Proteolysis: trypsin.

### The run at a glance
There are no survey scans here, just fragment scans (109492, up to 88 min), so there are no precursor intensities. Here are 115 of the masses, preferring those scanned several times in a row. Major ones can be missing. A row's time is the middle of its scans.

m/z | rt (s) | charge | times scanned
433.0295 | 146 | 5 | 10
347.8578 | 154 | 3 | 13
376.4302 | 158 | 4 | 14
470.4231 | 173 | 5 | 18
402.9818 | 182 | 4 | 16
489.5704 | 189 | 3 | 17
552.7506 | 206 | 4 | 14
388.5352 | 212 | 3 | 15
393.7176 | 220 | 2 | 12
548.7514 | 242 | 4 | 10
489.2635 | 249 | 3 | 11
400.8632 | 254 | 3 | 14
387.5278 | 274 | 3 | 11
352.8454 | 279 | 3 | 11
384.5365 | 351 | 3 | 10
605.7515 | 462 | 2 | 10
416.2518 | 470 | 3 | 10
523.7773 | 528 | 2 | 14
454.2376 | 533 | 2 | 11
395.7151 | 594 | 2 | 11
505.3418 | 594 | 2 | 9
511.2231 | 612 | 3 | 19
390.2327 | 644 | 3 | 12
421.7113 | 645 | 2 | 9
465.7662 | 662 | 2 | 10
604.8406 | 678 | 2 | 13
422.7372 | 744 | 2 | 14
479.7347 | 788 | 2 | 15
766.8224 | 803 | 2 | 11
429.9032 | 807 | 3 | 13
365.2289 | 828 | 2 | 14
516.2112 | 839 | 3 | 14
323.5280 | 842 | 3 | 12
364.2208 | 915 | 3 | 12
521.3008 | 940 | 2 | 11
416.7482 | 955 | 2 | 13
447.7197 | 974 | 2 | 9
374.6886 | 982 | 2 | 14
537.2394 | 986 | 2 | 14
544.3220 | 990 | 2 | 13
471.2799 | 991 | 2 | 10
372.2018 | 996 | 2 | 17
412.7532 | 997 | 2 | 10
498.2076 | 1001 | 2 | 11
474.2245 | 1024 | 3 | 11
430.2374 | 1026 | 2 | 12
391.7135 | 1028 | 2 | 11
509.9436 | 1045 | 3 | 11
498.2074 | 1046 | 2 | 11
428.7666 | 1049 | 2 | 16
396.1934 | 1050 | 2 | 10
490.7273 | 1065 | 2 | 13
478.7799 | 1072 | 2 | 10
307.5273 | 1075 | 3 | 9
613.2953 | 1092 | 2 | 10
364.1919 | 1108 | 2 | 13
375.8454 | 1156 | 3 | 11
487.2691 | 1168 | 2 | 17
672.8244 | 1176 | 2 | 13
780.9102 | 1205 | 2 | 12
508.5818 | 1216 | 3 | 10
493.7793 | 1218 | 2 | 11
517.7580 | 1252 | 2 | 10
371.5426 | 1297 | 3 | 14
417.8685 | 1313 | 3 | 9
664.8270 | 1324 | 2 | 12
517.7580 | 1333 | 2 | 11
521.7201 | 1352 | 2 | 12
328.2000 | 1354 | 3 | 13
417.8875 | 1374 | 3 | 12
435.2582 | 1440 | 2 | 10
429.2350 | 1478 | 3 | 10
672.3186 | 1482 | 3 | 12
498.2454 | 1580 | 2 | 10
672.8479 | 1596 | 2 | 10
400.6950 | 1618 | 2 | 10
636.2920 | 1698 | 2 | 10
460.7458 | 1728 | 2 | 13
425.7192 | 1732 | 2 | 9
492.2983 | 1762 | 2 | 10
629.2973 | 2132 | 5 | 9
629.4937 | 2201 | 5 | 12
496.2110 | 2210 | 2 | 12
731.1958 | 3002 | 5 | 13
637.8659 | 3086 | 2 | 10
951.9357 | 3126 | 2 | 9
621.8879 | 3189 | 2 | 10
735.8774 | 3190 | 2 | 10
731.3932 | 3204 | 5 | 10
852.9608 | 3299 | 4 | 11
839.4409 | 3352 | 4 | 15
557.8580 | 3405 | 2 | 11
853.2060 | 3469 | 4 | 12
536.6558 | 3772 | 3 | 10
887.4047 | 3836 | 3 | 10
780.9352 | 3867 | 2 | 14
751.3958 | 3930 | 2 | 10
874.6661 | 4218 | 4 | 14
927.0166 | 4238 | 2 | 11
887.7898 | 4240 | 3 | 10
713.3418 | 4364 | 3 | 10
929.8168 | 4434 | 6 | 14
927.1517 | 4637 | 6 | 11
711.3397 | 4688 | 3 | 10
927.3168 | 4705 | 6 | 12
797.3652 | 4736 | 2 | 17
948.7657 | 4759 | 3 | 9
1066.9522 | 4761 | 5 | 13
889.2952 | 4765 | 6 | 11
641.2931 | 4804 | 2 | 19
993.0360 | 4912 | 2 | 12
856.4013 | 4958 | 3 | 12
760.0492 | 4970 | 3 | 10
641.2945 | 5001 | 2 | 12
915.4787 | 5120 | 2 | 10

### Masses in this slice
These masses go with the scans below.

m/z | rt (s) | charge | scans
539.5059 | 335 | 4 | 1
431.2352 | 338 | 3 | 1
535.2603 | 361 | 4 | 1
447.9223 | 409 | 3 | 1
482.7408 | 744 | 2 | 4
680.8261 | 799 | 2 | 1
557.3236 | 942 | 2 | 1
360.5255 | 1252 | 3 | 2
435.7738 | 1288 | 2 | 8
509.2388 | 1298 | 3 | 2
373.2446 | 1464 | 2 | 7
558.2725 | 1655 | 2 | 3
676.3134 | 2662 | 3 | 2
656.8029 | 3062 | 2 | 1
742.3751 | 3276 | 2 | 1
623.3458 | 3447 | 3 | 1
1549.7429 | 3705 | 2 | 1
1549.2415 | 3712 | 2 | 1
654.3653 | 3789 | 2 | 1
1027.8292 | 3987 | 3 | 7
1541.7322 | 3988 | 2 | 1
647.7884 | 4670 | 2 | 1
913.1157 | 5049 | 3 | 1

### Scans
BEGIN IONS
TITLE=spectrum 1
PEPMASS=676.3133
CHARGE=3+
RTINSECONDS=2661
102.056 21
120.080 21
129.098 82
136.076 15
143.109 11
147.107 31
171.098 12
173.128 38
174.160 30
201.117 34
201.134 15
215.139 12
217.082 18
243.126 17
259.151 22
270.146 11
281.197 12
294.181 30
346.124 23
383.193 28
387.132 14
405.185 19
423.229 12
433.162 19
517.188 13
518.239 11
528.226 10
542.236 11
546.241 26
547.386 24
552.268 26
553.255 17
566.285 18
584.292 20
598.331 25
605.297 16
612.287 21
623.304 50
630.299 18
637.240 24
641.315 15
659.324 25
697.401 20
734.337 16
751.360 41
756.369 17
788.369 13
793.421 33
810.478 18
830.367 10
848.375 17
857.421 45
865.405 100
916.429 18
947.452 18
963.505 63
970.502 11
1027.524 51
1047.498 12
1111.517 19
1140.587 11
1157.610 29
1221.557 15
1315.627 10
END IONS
Peak identities: 294.181 = y(2); 423.229 = y(3); 552.268 = y(4); 623.304 = y(5); 751.360 = y(6); 865.405 = y(7); 1111.517 = y(9); 546.241 = b(5); 659.324 = b(6); 788.369 = b(7); 916.429 = b(8); 605.297 = y(5)-H2O; 734.337 = y(6)-NH3; 848.375 = y(7)-NH3; 947.452 = y(8)-NH3; 1221.557 = y(10)-H2O; 270.146 = b(3)-H2O; 528.226 = b(5)-H2O; 641.315 = b(6)-H2O; 173.128 = a(2); 346.124 = int. SEE; 102.056 = imm E; 120.080 = imm F
Candidates:
  LSSEEIEQM(ox)VNQAEEFK	confident

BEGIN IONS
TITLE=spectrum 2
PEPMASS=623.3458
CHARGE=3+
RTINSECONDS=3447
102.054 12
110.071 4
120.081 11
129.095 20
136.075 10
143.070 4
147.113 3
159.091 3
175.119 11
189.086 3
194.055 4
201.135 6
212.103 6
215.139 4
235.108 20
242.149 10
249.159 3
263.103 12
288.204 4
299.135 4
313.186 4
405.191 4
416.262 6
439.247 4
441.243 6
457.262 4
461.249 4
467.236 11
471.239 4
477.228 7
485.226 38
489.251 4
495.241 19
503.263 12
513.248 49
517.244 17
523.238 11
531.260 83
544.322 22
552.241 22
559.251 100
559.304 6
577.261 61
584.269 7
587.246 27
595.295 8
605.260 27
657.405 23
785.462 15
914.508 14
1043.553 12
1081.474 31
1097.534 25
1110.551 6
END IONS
Peak identities: 175.119 = y(1); 288.204 = y(2); 416.262 = y(3); 544.322 = y(4); 657.405 = y(5); 785.462 = y(6); 914.508 = y(7); 1043.553 = y(8); 242.149 = b(2); 313.186 = b(3); 441.243 = b(4); 102.054 = imm E
Candidates:
  IQAQISALEEQLQQIR	confident

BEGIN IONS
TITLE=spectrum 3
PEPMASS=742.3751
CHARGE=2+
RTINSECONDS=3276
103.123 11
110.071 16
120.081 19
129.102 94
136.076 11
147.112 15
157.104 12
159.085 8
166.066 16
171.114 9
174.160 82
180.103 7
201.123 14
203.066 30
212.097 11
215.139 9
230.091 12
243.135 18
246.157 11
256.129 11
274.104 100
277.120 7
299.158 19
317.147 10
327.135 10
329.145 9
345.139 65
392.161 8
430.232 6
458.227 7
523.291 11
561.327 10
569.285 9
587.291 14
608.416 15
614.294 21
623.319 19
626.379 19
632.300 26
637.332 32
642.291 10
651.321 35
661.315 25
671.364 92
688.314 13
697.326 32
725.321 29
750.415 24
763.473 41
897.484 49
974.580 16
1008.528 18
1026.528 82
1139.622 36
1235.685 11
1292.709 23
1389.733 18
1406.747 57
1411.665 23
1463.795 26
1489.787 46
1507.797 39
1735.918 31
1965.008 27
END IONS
Peak identities: 147.112 = y(1); 523.291 = y(4); 637.332 = y(5); 750.415 = y(6); 897.484 = y(7); 1026.528 = y(8); 1139.622 = y(9); 203.066 = b(2); 274.104 = b(3); 345.139 = b(4); 458.227 = b(5); 129.102 = y(1)-H2O; 1008.528 = y(8)-H2O; 327.135 = b(4)-H2O; 317.147 = a(4); 430.232 = a(5); 120.081 = imm F; 136.076 = imm Y
Candidates:
  SDAAIEFINNYVK	confident

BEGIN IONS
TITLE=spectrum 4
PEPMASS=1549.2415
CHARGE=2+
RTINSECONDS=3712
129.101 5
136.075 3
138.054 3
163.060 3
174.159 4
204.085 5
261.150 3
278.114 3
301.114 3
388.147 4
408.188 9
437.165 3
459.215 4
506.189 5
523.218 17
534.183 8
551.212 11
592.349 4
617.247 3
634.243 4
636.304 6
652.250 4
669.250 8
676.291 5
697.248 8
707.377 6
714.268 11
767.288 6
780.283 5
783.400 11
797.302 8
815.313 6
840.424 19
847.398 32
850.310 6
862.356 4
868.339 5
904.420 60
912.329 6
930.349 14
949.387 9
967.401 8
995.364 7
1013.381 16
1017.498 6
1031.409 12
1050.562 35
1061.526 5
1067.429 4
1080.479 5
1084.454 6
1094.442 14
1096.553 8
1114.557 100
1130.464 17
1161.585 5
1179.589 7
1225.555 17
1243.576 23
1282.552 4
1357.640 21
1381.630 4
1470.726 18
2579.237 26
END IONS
Peak identities: 408.188 = y(3); 523.218 = y(4); 636.304 = y(5); 847.398 = y(7); 904.420 = y(8); 1017.498 = y(9); 1114.557 = y(10); 1243.576 = y(11); 1357.640 = y(12); 1470.726 = y(13); 437.165 = b(4); 551.212 = b(5); 714.268 = b(6); 815.313 = b(7); 930.349 = b(8); 1031.409 = b(9); 1130.464 = b(10); 129.101 = y(1)-H2O; 506.189 = y(4)-NH3; 783.400 = y(7)-CH4SO; 840.424 = y(8)-CH4SO; 1050.562 = y(10)-CH4SO; 1096.553 = y(10)-H2O; 534.183 = b(5)-NH3; 697.248 = b(6)-NH3; 797.302 = b(7)-H2O; 912.329 = b(8)-H2O; 1013.381 = b(9)-H2O; 1225.555 = b(11)-H2O; 1282.552 = b(12)-H2O; 1381.630 = b(13)-H2O; 278.114 = int. NY; 301.114 = int. GEN; 388.147 = int. SGEN; 592.349 = int. PLGPNI; 136.075 = imm Y
Candidates:
  YSGENYTDTVIGVEVLNEPLGPNIDM(ox)NK	confident

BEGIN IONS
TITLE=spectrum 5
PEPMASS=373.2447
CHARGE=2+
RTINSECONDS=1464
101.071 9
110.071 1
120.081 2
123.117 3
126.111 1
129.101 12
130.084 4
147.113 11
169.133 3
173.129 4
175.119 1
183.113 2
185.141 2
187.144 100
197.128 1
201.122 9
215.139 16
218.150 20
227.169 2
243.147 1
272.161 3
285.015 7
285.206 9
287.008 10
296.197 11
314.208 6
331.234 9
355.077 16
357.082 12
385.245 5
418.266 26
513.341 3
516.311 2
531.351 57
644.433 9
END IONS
Peak identities: 147.113 = y(1); 218.150 = y(2); 331.234 = y(3); 418.266 = y(4); 531.351 = y(5); 644.433 = y(6); 215.139 = b(2); 129.101 = y(1)-H2O; 130.084 = y(1)-NH3; 201.122 = y(2)-NH3; 314.208 = y(3)-NH3; 513.341 = y(5)-H2O; 197.128 = b(2)-H2O; 187.144 = a(2); 272.161 = int. SLA; 385.245 = int. ISLA
Candidates:
  TLISLAK	fairly confident

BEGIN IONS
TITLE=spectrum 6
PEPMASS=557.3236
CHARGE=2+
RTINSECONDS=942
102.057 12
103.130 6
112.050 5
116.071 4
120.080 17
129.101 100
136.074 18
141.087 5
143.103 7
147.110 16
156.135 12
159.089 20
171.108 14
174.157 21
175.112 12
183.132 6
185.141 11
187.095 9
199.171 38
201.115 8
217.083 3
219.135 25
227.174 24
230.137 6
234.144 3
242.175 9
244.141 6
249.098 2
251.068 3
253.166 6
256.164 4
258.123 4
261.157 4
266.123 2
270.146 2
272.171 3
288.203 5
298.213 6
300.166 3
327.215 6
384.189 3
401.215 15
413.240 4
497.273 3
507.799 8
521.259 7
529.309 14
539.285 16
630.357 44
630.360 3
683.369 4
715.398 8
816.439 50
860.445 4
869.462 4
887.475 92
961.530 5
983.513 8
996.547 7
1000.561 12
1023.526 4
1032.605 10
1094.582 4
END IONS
Peak identities: 401.215 = y(3); 529.309 = y(4); 630.357 = y(5); 816.439 = y(6); 887.475 = y(7); 1000.561 = y(8); 227.174 = b(2); 298.213 = b(3); 384.189 = y(3)-NH3; 869.462 = y(7)-H2O; 102.057 = imm E; 159.089 = imm W
Candidates:
  LLAWTKPER	confident

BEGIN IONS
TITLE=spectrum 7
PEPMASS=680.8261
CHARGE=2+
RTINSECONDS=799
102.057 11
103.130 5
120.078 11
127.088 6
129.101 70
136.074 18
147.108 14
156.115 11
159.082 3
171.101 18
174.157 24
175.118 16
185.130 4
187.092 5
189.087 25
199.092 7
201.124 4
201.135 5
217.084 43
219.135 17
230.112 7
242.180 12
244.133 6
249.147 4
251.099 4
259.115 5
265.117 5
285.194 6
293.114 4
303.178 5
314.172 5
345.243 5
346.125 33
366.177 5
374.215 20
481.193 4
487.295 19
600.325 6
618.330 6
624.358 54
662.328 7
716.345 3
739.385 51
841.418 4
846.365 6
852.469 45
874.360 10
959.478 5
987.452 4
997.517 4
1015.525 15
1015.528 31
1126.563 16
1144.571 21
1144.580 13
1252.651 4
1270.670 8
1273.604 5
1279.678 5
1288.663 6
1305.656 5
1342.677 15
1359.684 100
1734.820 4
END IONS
Peak identities: 175.118 = y(1); 303.178 = y(2); 374.215 = y(3); 487.295 = y(4); 624.358 = y(5); 739.385 = y(6); 852.469 = y(7); 1015.528 = y(8); 1144.571 = y(9); 1273.604 = y(10); 217.084 = b(2); 346.125 = b(3); 874.360 = b(7); 987.452 = b(8); 997.517 = y(8)-H2O; 1126.563 = y(9)-H2O; 189.087 = a(2); 846.365 = a(7); 185.130 = int. IA; 265.117 = int. EY-CO; 293.114 = int. EY; 366.177 = int. LDH; 102.057 = imm E; 136.074 = imm Y
Candidates:
  SEEYLDHIAQR	confident

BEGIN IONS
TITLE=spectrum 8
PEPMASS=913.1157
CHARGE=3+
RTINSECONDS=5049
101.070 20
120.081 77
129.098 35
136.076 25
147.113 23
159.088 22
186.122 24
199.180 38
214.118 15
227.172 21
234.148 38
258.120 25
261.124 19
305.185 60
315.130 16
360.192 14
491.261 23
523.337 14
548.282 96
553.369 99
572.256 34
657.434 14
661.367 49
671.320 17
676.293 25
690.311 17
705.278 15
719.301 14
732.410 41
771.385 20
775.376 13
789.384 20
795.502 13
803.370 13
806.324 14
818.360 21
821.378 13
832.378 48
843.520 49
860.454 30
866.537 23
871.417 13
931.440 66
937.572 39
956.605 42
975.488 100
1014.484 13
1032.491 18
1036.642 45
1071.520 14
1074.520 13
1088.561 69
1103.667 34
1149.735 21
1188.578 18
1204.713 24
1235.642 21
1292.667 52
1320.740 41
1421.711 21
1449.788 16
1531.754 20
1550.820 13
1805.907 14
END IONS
Peak identities: 147.113 = y(1); 234.148 = y(2); 305.185 = y(3); 491.261 = y(4); 548.282 = y(5); 661.367 = y(6); 732.410 = y(7); 860.454 = y(8); 975.488 = y(9); 1088.561 = y(10); 1235.642 = y(11); 1292.667 = y(12); 1421.711 = y(13); 775.376 = y(14)²⁺; 227.172 = b(2); 572.256 = b(5); 832.378 = b(7); 931.440 = b(8); 1032.491 = b(9); 1188.578 = b(11); 1531.754 = y(14)-H2O; 1014.484 = b(9)-H2O; 1071.520 = b(10)-H2O; 199.180 = a(2); 261.124 = int. PY; 315.130 = int. QEG; 360.192 = int. PYV; 101.070 = imm Q; 120.081 = imm F; 136.076 = imm Y
Candidates:
  LLDDDPYVTGVQEGFLDQAIGWASK	confident

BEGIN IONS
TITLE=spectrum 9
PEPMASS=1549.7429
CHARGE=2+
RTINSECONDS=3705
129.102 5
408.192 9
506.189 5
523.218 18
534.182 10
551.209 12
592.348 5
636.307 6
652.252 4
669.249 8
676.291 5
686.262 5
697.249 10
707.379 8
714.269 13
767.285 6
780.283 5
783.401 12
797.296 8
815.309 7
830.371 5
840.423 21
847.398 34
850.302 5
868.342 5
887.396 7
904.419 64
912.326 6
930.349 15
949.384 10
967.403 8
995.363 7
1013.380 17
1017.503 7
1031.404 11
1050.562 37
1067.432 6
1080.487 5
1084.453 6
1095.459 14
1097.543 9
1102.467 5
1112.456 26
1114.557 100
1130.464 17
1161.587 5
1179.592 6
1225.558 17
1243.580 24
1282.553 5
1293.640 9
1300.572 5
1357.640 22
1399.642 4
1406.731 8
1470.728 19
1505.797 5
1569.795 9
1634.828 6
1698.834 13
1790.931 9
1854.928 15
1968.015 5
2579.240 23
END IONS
Peak identities: 408.192 = y(3); 523.218 = y(4); 636.307 = y(5); 847.398 = y(7); 904.419 = y(8); 1017.503 = y(9); 1114.557 = y(10); 1357.640 = y(12); 1470.728 = y(13); 1569.795 = y(14); 1698.834 = y(15); 1854.928 = y(17); 1968.015 = y(18); 551.209 = b(5); 714.269 = b(6); 930.349 = b(8); 1031.404 = b(9); 1130.464 = b(10); 1300.572 = b(12); 1399.642 = b(13); 129.102 = y(1)-H2O; 506.189 = y(4)-NH3; 783.401 = y(7)-CH4SO; 830.371 = y(7)-NH3; 840.423 = y(8)-CH4SO; 887.396 = y(8)-NH3; 1050.562 = y(10)-CH4SO; 1293.640 = y(12)-CH4SO; 1406.731 = y(13)-CH4SO; 1505.797 = y(14)-CH4SO; 1790.931 = y(17)-CH4SO; 534.182 = b(5)-NH3; 697.249 = b(6)-NH3; 1013.380 = b(9)-H2O; 1112.456 = b(10)-H2O; 1282.553 = b(12)-H2O; 1102.467 = a(10); 592.348 = int. PLGPNI
Candidates:
  YSGENYTDTVIGVEVLNEPLGPNIDM(ox)NK isolated at M+1	confident

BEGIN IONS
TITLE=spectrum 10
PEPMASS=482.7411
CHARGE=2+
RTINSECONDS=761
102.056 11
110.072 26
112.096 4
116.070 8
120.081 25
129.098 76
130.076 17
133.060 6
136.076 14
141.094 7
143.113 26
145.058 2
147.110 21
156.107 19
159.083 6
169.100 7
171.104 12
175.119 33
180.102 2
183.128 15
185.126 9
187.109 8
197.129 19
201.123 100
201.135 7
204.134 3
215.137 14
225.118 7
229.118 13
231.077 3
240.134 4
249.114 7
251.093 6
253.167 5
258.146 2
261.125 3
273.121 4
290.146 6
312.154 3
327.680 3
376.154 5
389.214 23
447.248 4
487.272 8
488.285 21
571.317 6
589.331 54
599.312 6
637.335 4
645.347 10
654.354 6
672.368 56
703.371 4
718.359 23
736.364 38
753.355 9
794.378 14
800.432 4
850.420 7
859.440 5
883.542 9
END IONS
Peak identities: 175.119 = y(1); 290.146 = y(2); 389.214 = y(3); 488.285 = y(4); 589.331 = y(5); 736.364 = y(6); 229.118 = b(2); 376.154 = b(3); 273.121 = y(2)-NH3; 571.317 = y(5)-H2O; 672.368 = y(6)-CH4SO; 718.359 = y(6)-H2O; 312.154 = b(3)-CH4SO; 201.123 = a(2)
Candidates:
  DIM(ox)TVVDR	confident

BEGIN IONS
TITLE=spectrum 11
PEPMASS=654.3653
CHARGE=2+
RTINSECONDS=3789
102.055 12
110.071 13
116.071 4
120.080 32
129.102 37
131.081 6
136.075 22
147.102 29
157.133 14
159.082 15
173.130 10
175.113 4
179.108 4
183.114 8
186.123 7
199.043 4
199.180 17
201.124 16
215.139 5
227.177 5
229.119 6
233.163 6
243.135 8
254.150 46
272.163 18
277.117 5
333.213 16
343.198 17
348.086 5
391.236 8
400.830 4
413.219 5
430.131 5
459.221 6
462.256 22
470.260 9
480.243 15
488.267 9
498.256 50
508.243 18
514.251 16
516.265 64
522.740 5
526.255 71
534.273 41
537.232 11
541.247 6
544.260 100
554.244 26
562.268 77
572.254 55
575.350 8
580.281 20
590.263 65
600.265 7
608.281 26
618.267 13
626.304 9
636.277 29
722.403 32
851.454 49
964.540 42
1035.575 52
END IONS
Peak identities: 333.213 = y(3); 462.256 = y(4); 575.350 = y(5); 722.403 = y(6); 851.454 = y(7); 964.540 = y(8); 1035.575 = y(9); 272.163 = b(3); 343.198 = b(4); 129.102 = y(1)-H2O; 254.150 = b(3)-H2O; 131.081 = a(2); 102.055 = imm E; 120.080 = imm F
Candidates:
  ASIALEFIESVK isolated at M+1	confident

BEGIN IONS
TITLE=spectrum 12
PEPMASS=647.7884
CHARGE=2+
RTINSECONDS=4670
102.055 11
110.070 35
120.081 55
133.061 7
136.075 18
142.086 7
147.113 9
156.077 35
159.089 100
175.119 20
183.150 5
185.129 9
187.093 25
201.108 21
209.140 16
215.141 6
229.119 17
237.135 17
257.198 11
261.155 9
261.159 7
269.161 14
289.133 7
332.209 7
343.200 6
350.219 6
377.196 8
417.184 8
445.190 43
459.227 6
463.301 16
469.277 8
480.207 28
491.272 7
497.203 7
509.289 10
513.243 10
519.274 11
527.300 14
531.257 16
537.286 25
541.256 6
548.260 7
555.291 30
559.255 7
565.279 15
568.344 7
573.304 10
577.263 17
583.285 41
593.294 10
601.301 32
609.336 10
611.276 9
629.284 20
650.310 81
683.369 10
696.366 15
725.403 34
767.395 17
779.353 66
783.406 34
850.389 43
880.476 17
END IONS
Peak identities: 175.119 = y(1); 377.196 = y(3); 480.207 = y(4); 593.294 = y(5); 650.310 = y(6); 779.353 = y(7); 850.389 = y(8); 445.190 = b(3); 289.133 = y(2)-NH3; 417.184 = y(8)-NH3²⁺; 102.055 = imm E; 120.081 = imm F; 159.089 = imm W
Candidates:
  (pyro)-QFWAEGICAMR	confident

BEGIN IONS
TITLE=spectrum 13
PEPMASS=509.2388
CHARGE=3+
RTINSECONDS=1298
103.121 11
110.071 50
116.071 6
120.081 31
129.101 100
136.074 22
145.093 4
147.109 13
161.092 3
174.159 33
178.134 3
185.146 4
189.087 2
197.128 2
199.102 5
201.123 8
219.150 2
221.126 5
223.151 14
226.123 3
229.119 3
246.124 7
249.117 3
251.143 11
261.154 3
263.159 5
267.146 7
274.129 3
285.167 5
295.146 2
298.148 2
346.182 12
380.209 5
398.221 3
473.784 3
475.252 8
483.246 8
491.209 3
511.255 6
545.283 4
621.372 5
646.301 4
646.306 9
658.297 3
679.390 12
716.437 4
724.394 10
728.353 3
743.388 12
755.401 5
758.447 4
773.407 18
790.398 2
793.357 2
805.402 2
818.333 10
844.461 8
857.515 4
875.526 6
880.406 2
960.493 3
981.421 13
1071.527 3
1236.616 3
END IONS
Peak identities: 346.182 = y(3); 483.246 = y(4); 646.306 = y(5); 981.421 = y(8); 491.209 = y(8)²⁺; 398.221 = b(3); 545.283 = b(4); 880.406 = b(7); 380.209 = b(3)-H2O; 223.151 = a(2); 110.071 = imm H; 120.081 = imm F; 136.074 = imm Y
Candidates:
  HLFFYGDYHGNR	fairly confident

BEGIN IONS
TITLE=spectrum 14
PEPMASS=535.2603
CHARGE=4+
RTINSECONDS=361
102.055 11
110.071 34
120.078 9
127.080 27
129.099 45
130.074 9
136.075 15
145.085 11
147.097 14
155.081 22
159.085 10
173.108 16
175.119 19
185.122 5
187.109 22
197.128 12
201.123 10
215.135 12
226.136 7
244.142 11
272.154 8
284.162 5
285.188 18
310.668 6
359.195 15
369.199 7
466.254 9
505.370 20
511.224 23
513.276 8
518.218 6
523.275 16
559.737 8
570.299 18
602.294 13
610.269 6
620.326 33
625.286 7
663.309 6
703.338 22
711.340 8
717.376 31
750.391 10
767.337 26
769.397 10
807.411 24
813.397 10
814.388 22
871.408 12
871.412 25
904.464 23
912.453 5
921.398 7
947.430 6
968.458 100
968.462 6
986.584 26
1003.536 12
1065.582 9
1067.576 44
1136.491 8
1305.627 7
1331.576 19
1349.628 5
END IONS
Peak identities: 175.119 = y(1); 369.199 = y(3); 466.254 = y(4); 523.275 = y(5); 620.326 = y(6); 310.668 = y(6)²⁺; 717.376 = y(7); 359.195 = y(7)²⁺; 625.286 = b(11)²⁺; 711.340 = b(13)²⁺; 197.128 = b(2)-H2O; 102.055 = imm E; 110.071 = imm H
Candidates:
  LTVASHEEMHNTAPPGPGHR	fairly confident

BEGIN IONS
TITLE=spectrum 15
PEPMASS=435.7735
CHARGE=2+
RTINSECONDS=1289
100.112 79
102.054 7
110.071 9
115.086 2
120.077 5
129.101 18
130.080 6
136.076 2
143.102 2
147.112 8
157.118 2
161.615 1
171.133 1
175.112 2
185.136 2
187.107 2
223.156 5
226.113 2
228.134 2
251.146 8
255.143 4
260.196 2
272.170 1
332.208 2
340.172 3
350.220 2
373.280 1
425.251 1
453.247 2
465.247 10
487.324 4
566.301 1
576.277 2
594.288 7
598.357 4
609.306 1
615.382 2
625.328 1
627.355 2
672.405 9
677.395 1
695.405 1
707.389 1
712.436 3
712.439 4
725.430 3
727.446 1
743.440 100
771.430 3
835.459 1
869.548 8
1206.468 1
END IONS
Peak identities: 147.112 = y(1); 260.196 = y(2); 373.280 = y(3); 487.324 = y(4); 615.382 = y(5); 712.436 = y(6); 129.101 = y(1)-H2O; 598.357 = y(5)-NH3; 695.405 = y(6)-NH3
Candidates:
  RPQNIIK isolated at M+2	fairly confident

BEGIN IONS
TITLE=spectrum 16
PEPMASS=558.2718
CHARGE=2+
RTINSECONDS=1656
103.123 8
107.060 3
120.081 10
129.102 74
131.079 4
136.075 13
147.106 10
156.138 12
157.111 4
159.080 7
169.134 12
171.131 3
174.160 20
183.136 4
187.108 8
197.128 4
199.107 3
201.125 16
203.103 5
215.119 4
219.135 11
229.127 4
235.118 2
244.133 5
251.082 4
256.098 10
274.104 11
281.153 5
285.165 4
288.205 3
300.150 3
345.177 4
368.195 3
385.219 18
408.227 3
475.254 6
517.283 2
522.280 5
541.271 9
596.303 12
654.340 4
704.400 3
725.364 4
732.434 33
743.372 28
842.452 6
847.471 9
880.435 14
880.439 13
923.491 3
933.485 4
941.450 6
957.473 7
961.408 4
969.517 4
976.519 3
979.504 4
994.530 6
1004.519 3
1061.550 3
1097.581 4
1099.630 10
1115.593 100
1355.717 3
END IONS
Peak identities: 408.227 = y(3); 596.303 = y(5); 743.372 = y(6); 842.452 = y(7); 957.473 = y(8); 274.104 = b(3); 129.102 = y(1)-H2O; 725.364 = y(6)-H2O; 131.079 = a(2); 120.081 = imm F
Candidates:
  ASDVFSTNFK	fairly confident

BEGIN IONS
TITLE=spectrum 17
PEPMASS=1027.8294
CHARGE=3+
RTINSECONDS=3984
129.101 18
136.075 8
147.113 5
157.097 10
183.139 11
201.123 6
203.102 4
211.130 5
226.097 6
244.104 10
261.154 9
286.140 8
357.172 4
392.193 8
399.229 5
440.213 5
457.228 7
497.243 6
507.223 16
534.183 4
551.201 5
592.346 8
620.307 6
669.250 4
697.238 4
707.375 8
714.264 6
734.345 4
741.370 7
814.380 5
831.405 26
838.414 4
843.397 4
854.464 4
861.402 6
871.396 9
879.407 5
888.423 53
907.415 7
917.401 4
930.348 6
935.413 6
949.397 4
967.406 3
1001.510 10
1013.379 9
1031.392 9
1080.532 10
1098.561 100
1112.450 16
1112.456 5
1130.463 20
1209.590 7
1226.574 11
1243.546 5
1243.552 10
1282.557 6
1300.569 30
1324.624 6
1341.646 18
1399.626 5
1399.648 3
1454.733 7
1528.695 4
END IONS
Against scan 4, the neutral mass is about 16.00 Da lighter. The peaks in common include scan 4's b(6), b(8), b(9) and b(10). Shifted by that mass: that scan's y(3) to 392.193, y(4) to 507.223, y(5) to 620.307, y(7) to 831.405, y(8) to 888.423.
Peak identities: 147.113 = y(1); 261.154 = y(2); 392.193 = y(3); 507.223 = y(4); 620.307 = y(5); 734.345 = y(6); 831.405 = y(7); 888.423 = y(8); 1001.510 = y(9); 1098.561 = y(10); 1341.646 = y(12); 1454.733 = y(13); 714.264 = b(6); 930.348 = b(8); 1031.392 = b(9); 1130.463 = b(10); 1243.546 = b(11); 1300.569 = b(12); 1399.648 = b(13); 1528.695 = b(14); 129.101 = y(1)-H2O; 814.380 = y(7)-NH3; 871.396 = y(8)-NH3; 1209.590 = y(11)-H2O; 1324.624 = y(12)-NH3; 534.183 = b(5)-NH3; 697.238 = b(6)-NH3; 1013.379 = b(9)-H2O; 1112.456 = b(10)-H2O; 1282.557 = b(12)-H2O; 157.097 = int. GV; 201.123 = int. TV; 286.140 = int. GVE; 440.213 = int. PNID; 592.346 = int. PLGPNI; 136.075 = imm Y
Candidates:
  YSGENYTDTVIGVEVLNEPLGPNIDMNK	confident

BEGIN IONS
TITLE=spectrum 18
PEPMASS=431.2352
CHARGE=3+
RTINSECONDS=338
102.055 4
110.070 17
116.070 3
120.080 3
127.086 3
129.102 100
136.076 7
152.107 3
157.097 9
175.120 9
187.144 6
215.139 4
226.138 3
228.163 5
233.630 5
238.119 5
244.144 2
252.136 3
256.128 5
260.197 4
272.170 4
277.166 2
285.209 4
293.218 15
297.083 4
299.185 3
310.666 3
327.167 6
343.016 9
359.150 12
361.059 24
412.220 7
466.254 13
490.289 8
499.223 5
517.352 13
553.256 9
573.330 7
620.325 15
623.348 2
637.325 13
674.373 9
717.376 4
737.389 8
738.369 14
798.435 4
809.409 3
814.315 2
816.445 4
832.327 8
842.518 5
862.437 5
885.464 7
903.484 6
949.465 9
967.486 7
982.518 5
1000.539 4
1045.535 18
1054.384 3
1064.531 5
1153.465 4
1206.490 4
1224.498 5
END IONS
Peak identities: 260.197 = y(2); 490.289 = y(4); 637.325 = y(5); 738.369 = y(6); 809.409 = y(7); 967.486 = y(9); 1064.531 = y(10); 129.102 = y(1)-H2O; 573.330 = y(5)-CH4SO; 674.373 = y(6)-CH4SO; 816.445 = y(8)-CH4SO; 862.437 = y(8)-H2O; 903.484 = y(9)-CH4SO; 949.465 = y(9)-H2O; 1000.539 = y(10)-CH4SO; 102.055 = imm E
Candidates:
  VKPSAATM(ox)ETLK	fairly confident

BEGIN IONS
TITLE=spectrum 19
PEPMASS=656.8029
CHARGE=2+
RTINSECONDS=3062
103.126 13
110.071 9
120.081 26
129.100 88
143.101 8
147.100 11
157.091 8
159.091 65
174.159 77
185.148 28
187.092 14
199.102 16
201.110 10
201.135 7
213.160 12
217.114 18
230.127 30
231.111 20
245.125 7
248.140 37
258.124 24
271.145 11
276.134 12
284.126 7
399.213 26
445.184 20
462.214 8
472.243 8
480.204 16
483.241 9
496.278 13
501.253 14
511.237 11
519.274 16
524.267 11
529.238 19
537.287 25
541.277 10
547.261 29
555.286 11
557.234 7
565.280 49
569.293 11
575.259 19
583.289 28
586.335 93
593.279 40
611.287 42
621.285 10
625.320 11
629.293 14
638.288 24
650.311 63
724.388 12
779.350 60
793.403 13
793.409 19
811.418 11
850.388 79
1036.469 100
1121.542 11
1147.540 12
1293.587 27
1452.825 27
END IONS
Peak identities: 480.204 = y(4); 650.311 = y(6); 779.350 = y(7); 850.388 = y(8); 1036.469 = y(9); 276.134 = b(2); 462.214 = b(3); 258.124 = b(2)-H2O; 445.184 = b(3)-NH3; 248.140 = a(2); 120.081 = imm F; 159.091 = imm W
Candidates:
  QFWAEGICAMR isolated at M+1	confident

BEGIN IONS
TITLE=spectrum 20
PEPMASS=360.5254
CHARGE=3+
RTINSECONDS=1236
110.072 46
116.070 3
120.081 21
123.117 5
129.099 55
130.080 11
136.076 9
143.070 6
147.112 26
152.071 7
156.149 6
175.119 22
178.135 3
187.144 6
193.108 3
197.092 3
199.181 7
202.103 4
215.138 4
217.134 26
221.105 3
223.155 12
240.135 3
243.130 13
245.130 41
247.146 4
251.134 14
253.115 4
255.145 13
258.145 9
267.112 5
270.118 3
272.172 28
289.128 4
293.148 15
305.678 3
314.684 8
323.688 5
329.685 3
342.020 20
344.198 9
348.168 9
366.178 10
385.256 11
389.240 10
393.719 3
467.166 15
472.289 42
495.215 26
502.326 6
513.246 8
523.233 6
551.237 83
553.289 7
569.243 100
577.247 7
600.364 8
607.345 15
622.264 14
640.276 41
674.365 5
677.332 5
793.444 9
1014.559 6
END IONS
Peak identities: none made
Candidates: no confident match

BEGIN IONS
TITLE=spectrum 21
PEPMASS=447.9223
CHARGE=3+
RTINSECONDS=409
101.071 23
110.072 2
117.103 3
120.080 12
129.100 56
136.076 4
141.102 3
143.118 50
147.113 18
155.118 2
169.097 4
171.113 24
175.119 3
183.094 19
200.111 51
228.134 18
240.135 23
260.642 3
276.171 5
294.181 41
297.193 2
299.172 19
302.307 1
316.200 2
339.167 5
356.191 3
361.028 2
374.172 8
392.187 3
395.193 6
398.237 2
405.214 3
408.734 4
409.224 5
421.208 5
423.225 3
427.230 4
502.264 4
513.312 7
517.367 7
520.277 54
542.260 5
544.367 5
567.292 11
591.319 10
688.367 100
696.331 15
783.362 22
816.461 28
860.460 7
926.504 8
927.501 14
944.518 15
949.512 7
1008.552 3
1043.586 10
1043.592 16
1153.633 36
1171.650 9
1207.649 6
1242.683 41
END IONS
Peak identities: 147.113 = y(1); 294.181 = y(2); 423.225 = y(3); 520.277 = y(4); 260.642 = y(4)²⁺; 591.319 = y(5); 688.367 = y(6); 816.461 = y(7); 408.734 = y(7)²⁺; 944.518 = y(8); 1043.586 = y(9); 1171.650 = y(10); 1242.683 = y(11); 171.113 = b(2); 299.172 = b(3); 398.237 = b(4); 276.171 = y(2)-H2O; 405.214 = y(3)-H2O; 502.264 = y(4)-H2O; 926.504 = y(8)-H2O; 927.501 = y(8)-NH3; 1153.633 = y(10)-H2O; 143.118 = a(2); 141.102 = int. PA-CO; 169.097 = int. PA; 228.134 = int. QV; 297.193 = int. KPA; 356.191 = int. QVQ; 374.172 = int. PEF; 395.193 = int. PAPE; 427.230 = int. AQVQ; 542.260 = int. PAPEF; 101.071 = imm Q; 120.080 = imm F
Candidates:
  VAQVQKPAPEFK	confident

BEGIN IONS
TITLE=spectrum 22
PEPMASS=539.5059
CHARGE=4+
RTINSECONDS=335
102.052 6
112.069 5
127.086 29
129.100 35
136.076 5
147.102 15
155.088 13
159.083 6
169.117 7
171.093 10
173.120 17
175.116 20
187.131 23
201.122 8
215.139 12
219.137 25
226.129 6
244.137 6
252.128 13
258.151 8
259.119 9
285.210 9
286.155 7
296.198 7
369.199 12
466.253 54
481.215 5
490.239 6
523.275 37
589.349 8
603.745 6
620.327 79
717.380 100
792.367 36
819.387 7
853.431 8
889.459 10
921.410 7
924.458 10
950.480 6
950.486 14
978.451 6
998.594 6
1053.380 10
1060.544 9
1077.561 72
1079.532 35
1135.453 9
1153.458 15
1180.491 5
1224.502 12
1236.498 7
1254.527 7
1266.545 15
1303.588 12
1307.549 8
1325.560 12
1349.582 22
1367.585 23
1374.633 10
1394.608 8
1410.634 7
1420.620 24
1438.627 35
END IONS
Compared with scan 14, this peptide measures about 16.98 Da heavier. Recurring here: that scan's y(1), y(3), y(4), y(5), y(6) and y(7).
Peak identities: 175.116 = y(1); 369.199 = y(3); 466.253 = y(4); 523.275 = y(5); 620.327 = y(6); 717.380 = y(7); 889.459 = y(9); 921.410 = y(17)²⁺; 215.139 = b(2); 1266.545 = b(11); 1367.585 = b(12); 1438.627 = b(13); 296.198 = b(3)-H2O; 1303.588 = b(12)-CH4SO; 1349.582 = b(12)-H2O; 1374.633 = b(13)-CH4SO; 1420.620 = b(13)-H2O; 1410.634 = a(13); 201.122 = int. TV
Candidates:
  LTVASHEEM(ox)HN(deam)TAPPGPGHR	fairly confident

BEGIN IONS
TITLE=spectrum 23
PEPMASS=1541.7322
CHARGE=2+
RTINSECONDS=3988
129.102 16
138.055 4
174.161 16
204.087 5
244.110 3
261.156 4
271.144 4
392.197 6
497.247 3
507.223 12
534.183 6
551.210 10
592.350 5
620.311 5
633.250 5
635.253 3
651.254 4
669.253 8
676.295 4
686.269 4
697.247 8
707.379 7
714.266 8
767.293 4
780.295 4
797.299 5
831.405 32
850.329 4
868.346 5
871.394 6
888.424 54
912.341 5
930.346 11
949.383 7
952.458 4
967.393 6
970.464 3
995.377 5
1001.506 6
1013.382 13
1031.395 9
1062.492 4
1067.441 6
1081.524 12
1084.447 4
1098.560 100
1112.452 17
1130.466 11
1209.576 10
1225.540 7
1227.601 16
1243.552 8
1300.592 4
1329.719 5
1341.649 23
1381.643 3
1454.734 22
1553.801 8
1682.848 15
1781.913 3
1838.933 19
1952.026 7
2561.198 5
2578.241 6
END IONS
Peak identities: 261.156 = y(2); 392.197 = y(3); 507.223 = y(4); 620.311 = y(5); 831.405 = y(7); 888.424 = y(8); 1001.506 = y(9); 1098.560 = y(10); 1227.601 = y(11); 1341.649 = y(12); 1454.734 = y(13); 1553.801 = y(14); 1682.848 = y(15); 1781.913 = y(16); 1838.933 = y(17); 1952.026 = y(18); 551.210 = b(5); 714.266 = b(6); 930.346 = b(8); 1031.395 = b(9); 1130.466 = b(10); 1243.552 = b(11); 129.102 = y(1)-H2O; 871.394 = y(8)-NH3; 1081.524 = y(10)-NH3; 534.183 = b(5)-NH3; 697.247 = b(6)-NH3; 912.341 = b(8)-H2O; 1013.382 = b(9)-H2O; 1112.452 = b(10)-H2O; 1225.540 = b(11)-H2O; 1381.643 = b(13)-H2O; 592.350 = int. PLGPNI
Candidates:
  YSGENYTDTVIGVEVLNEPLGPNIDMNK isolated at M+1	confident

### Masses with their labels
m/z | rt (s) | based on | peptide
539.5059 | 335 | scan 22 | LTVASHEEM(ox)HN(deam)TAPPGPGHR
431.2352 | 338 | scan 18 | VKPSAATM(ox)ETLK
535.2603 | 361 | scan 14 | LTVASHEEMHNTAPPGPGHR
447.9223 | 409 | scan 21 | VAQVQKPAPEFK
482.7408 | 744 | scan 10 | DIM(ox)TVVDR
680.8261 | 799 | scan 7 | SEEYLDHIAQR
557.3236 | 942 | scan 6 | LLAWTKPER
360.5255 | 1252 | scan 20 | unknown
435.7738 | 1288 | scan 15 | RPQNIIK isolated at M+2
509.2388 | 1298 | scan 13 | HLFFYGDYHGNR
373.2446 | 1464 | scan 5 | TLISLAK
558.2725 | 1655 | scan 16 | ASDVFSTNFK
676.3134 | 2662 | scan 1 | LSSEEIEQM(ox)VNQAEEFK
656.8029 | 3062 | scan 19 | QFWAEGICAMR isolated at M+1
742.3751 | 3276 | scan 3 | SDAAIEFINNYVK
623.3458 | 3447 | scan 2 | IQAQISALEEQLQQIR
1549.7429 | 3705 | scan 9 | YSGENYTDTVIGVEVLNEPLGPNIDM(ox)NK isolated at M+1
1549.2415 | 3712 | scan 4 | YSGENYTDTVIGVEVLNEPLGPNIDM(ox)NK
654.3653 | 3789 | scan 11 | ASIALEFIESVK isolated at M+1
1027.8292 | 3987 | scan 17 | YSGENYTDTVIGVEVLNEPLGPNIDMNK
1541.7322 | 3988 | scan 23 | YSGENYTDTVIGVEVLNEPLGPNIDMNK isolated at M+1
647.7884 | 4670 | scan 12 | (pyro)-QFWAEGICAMR
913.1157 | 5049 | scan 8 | LLDDDPYVTGVQEGFLDQAIGWASK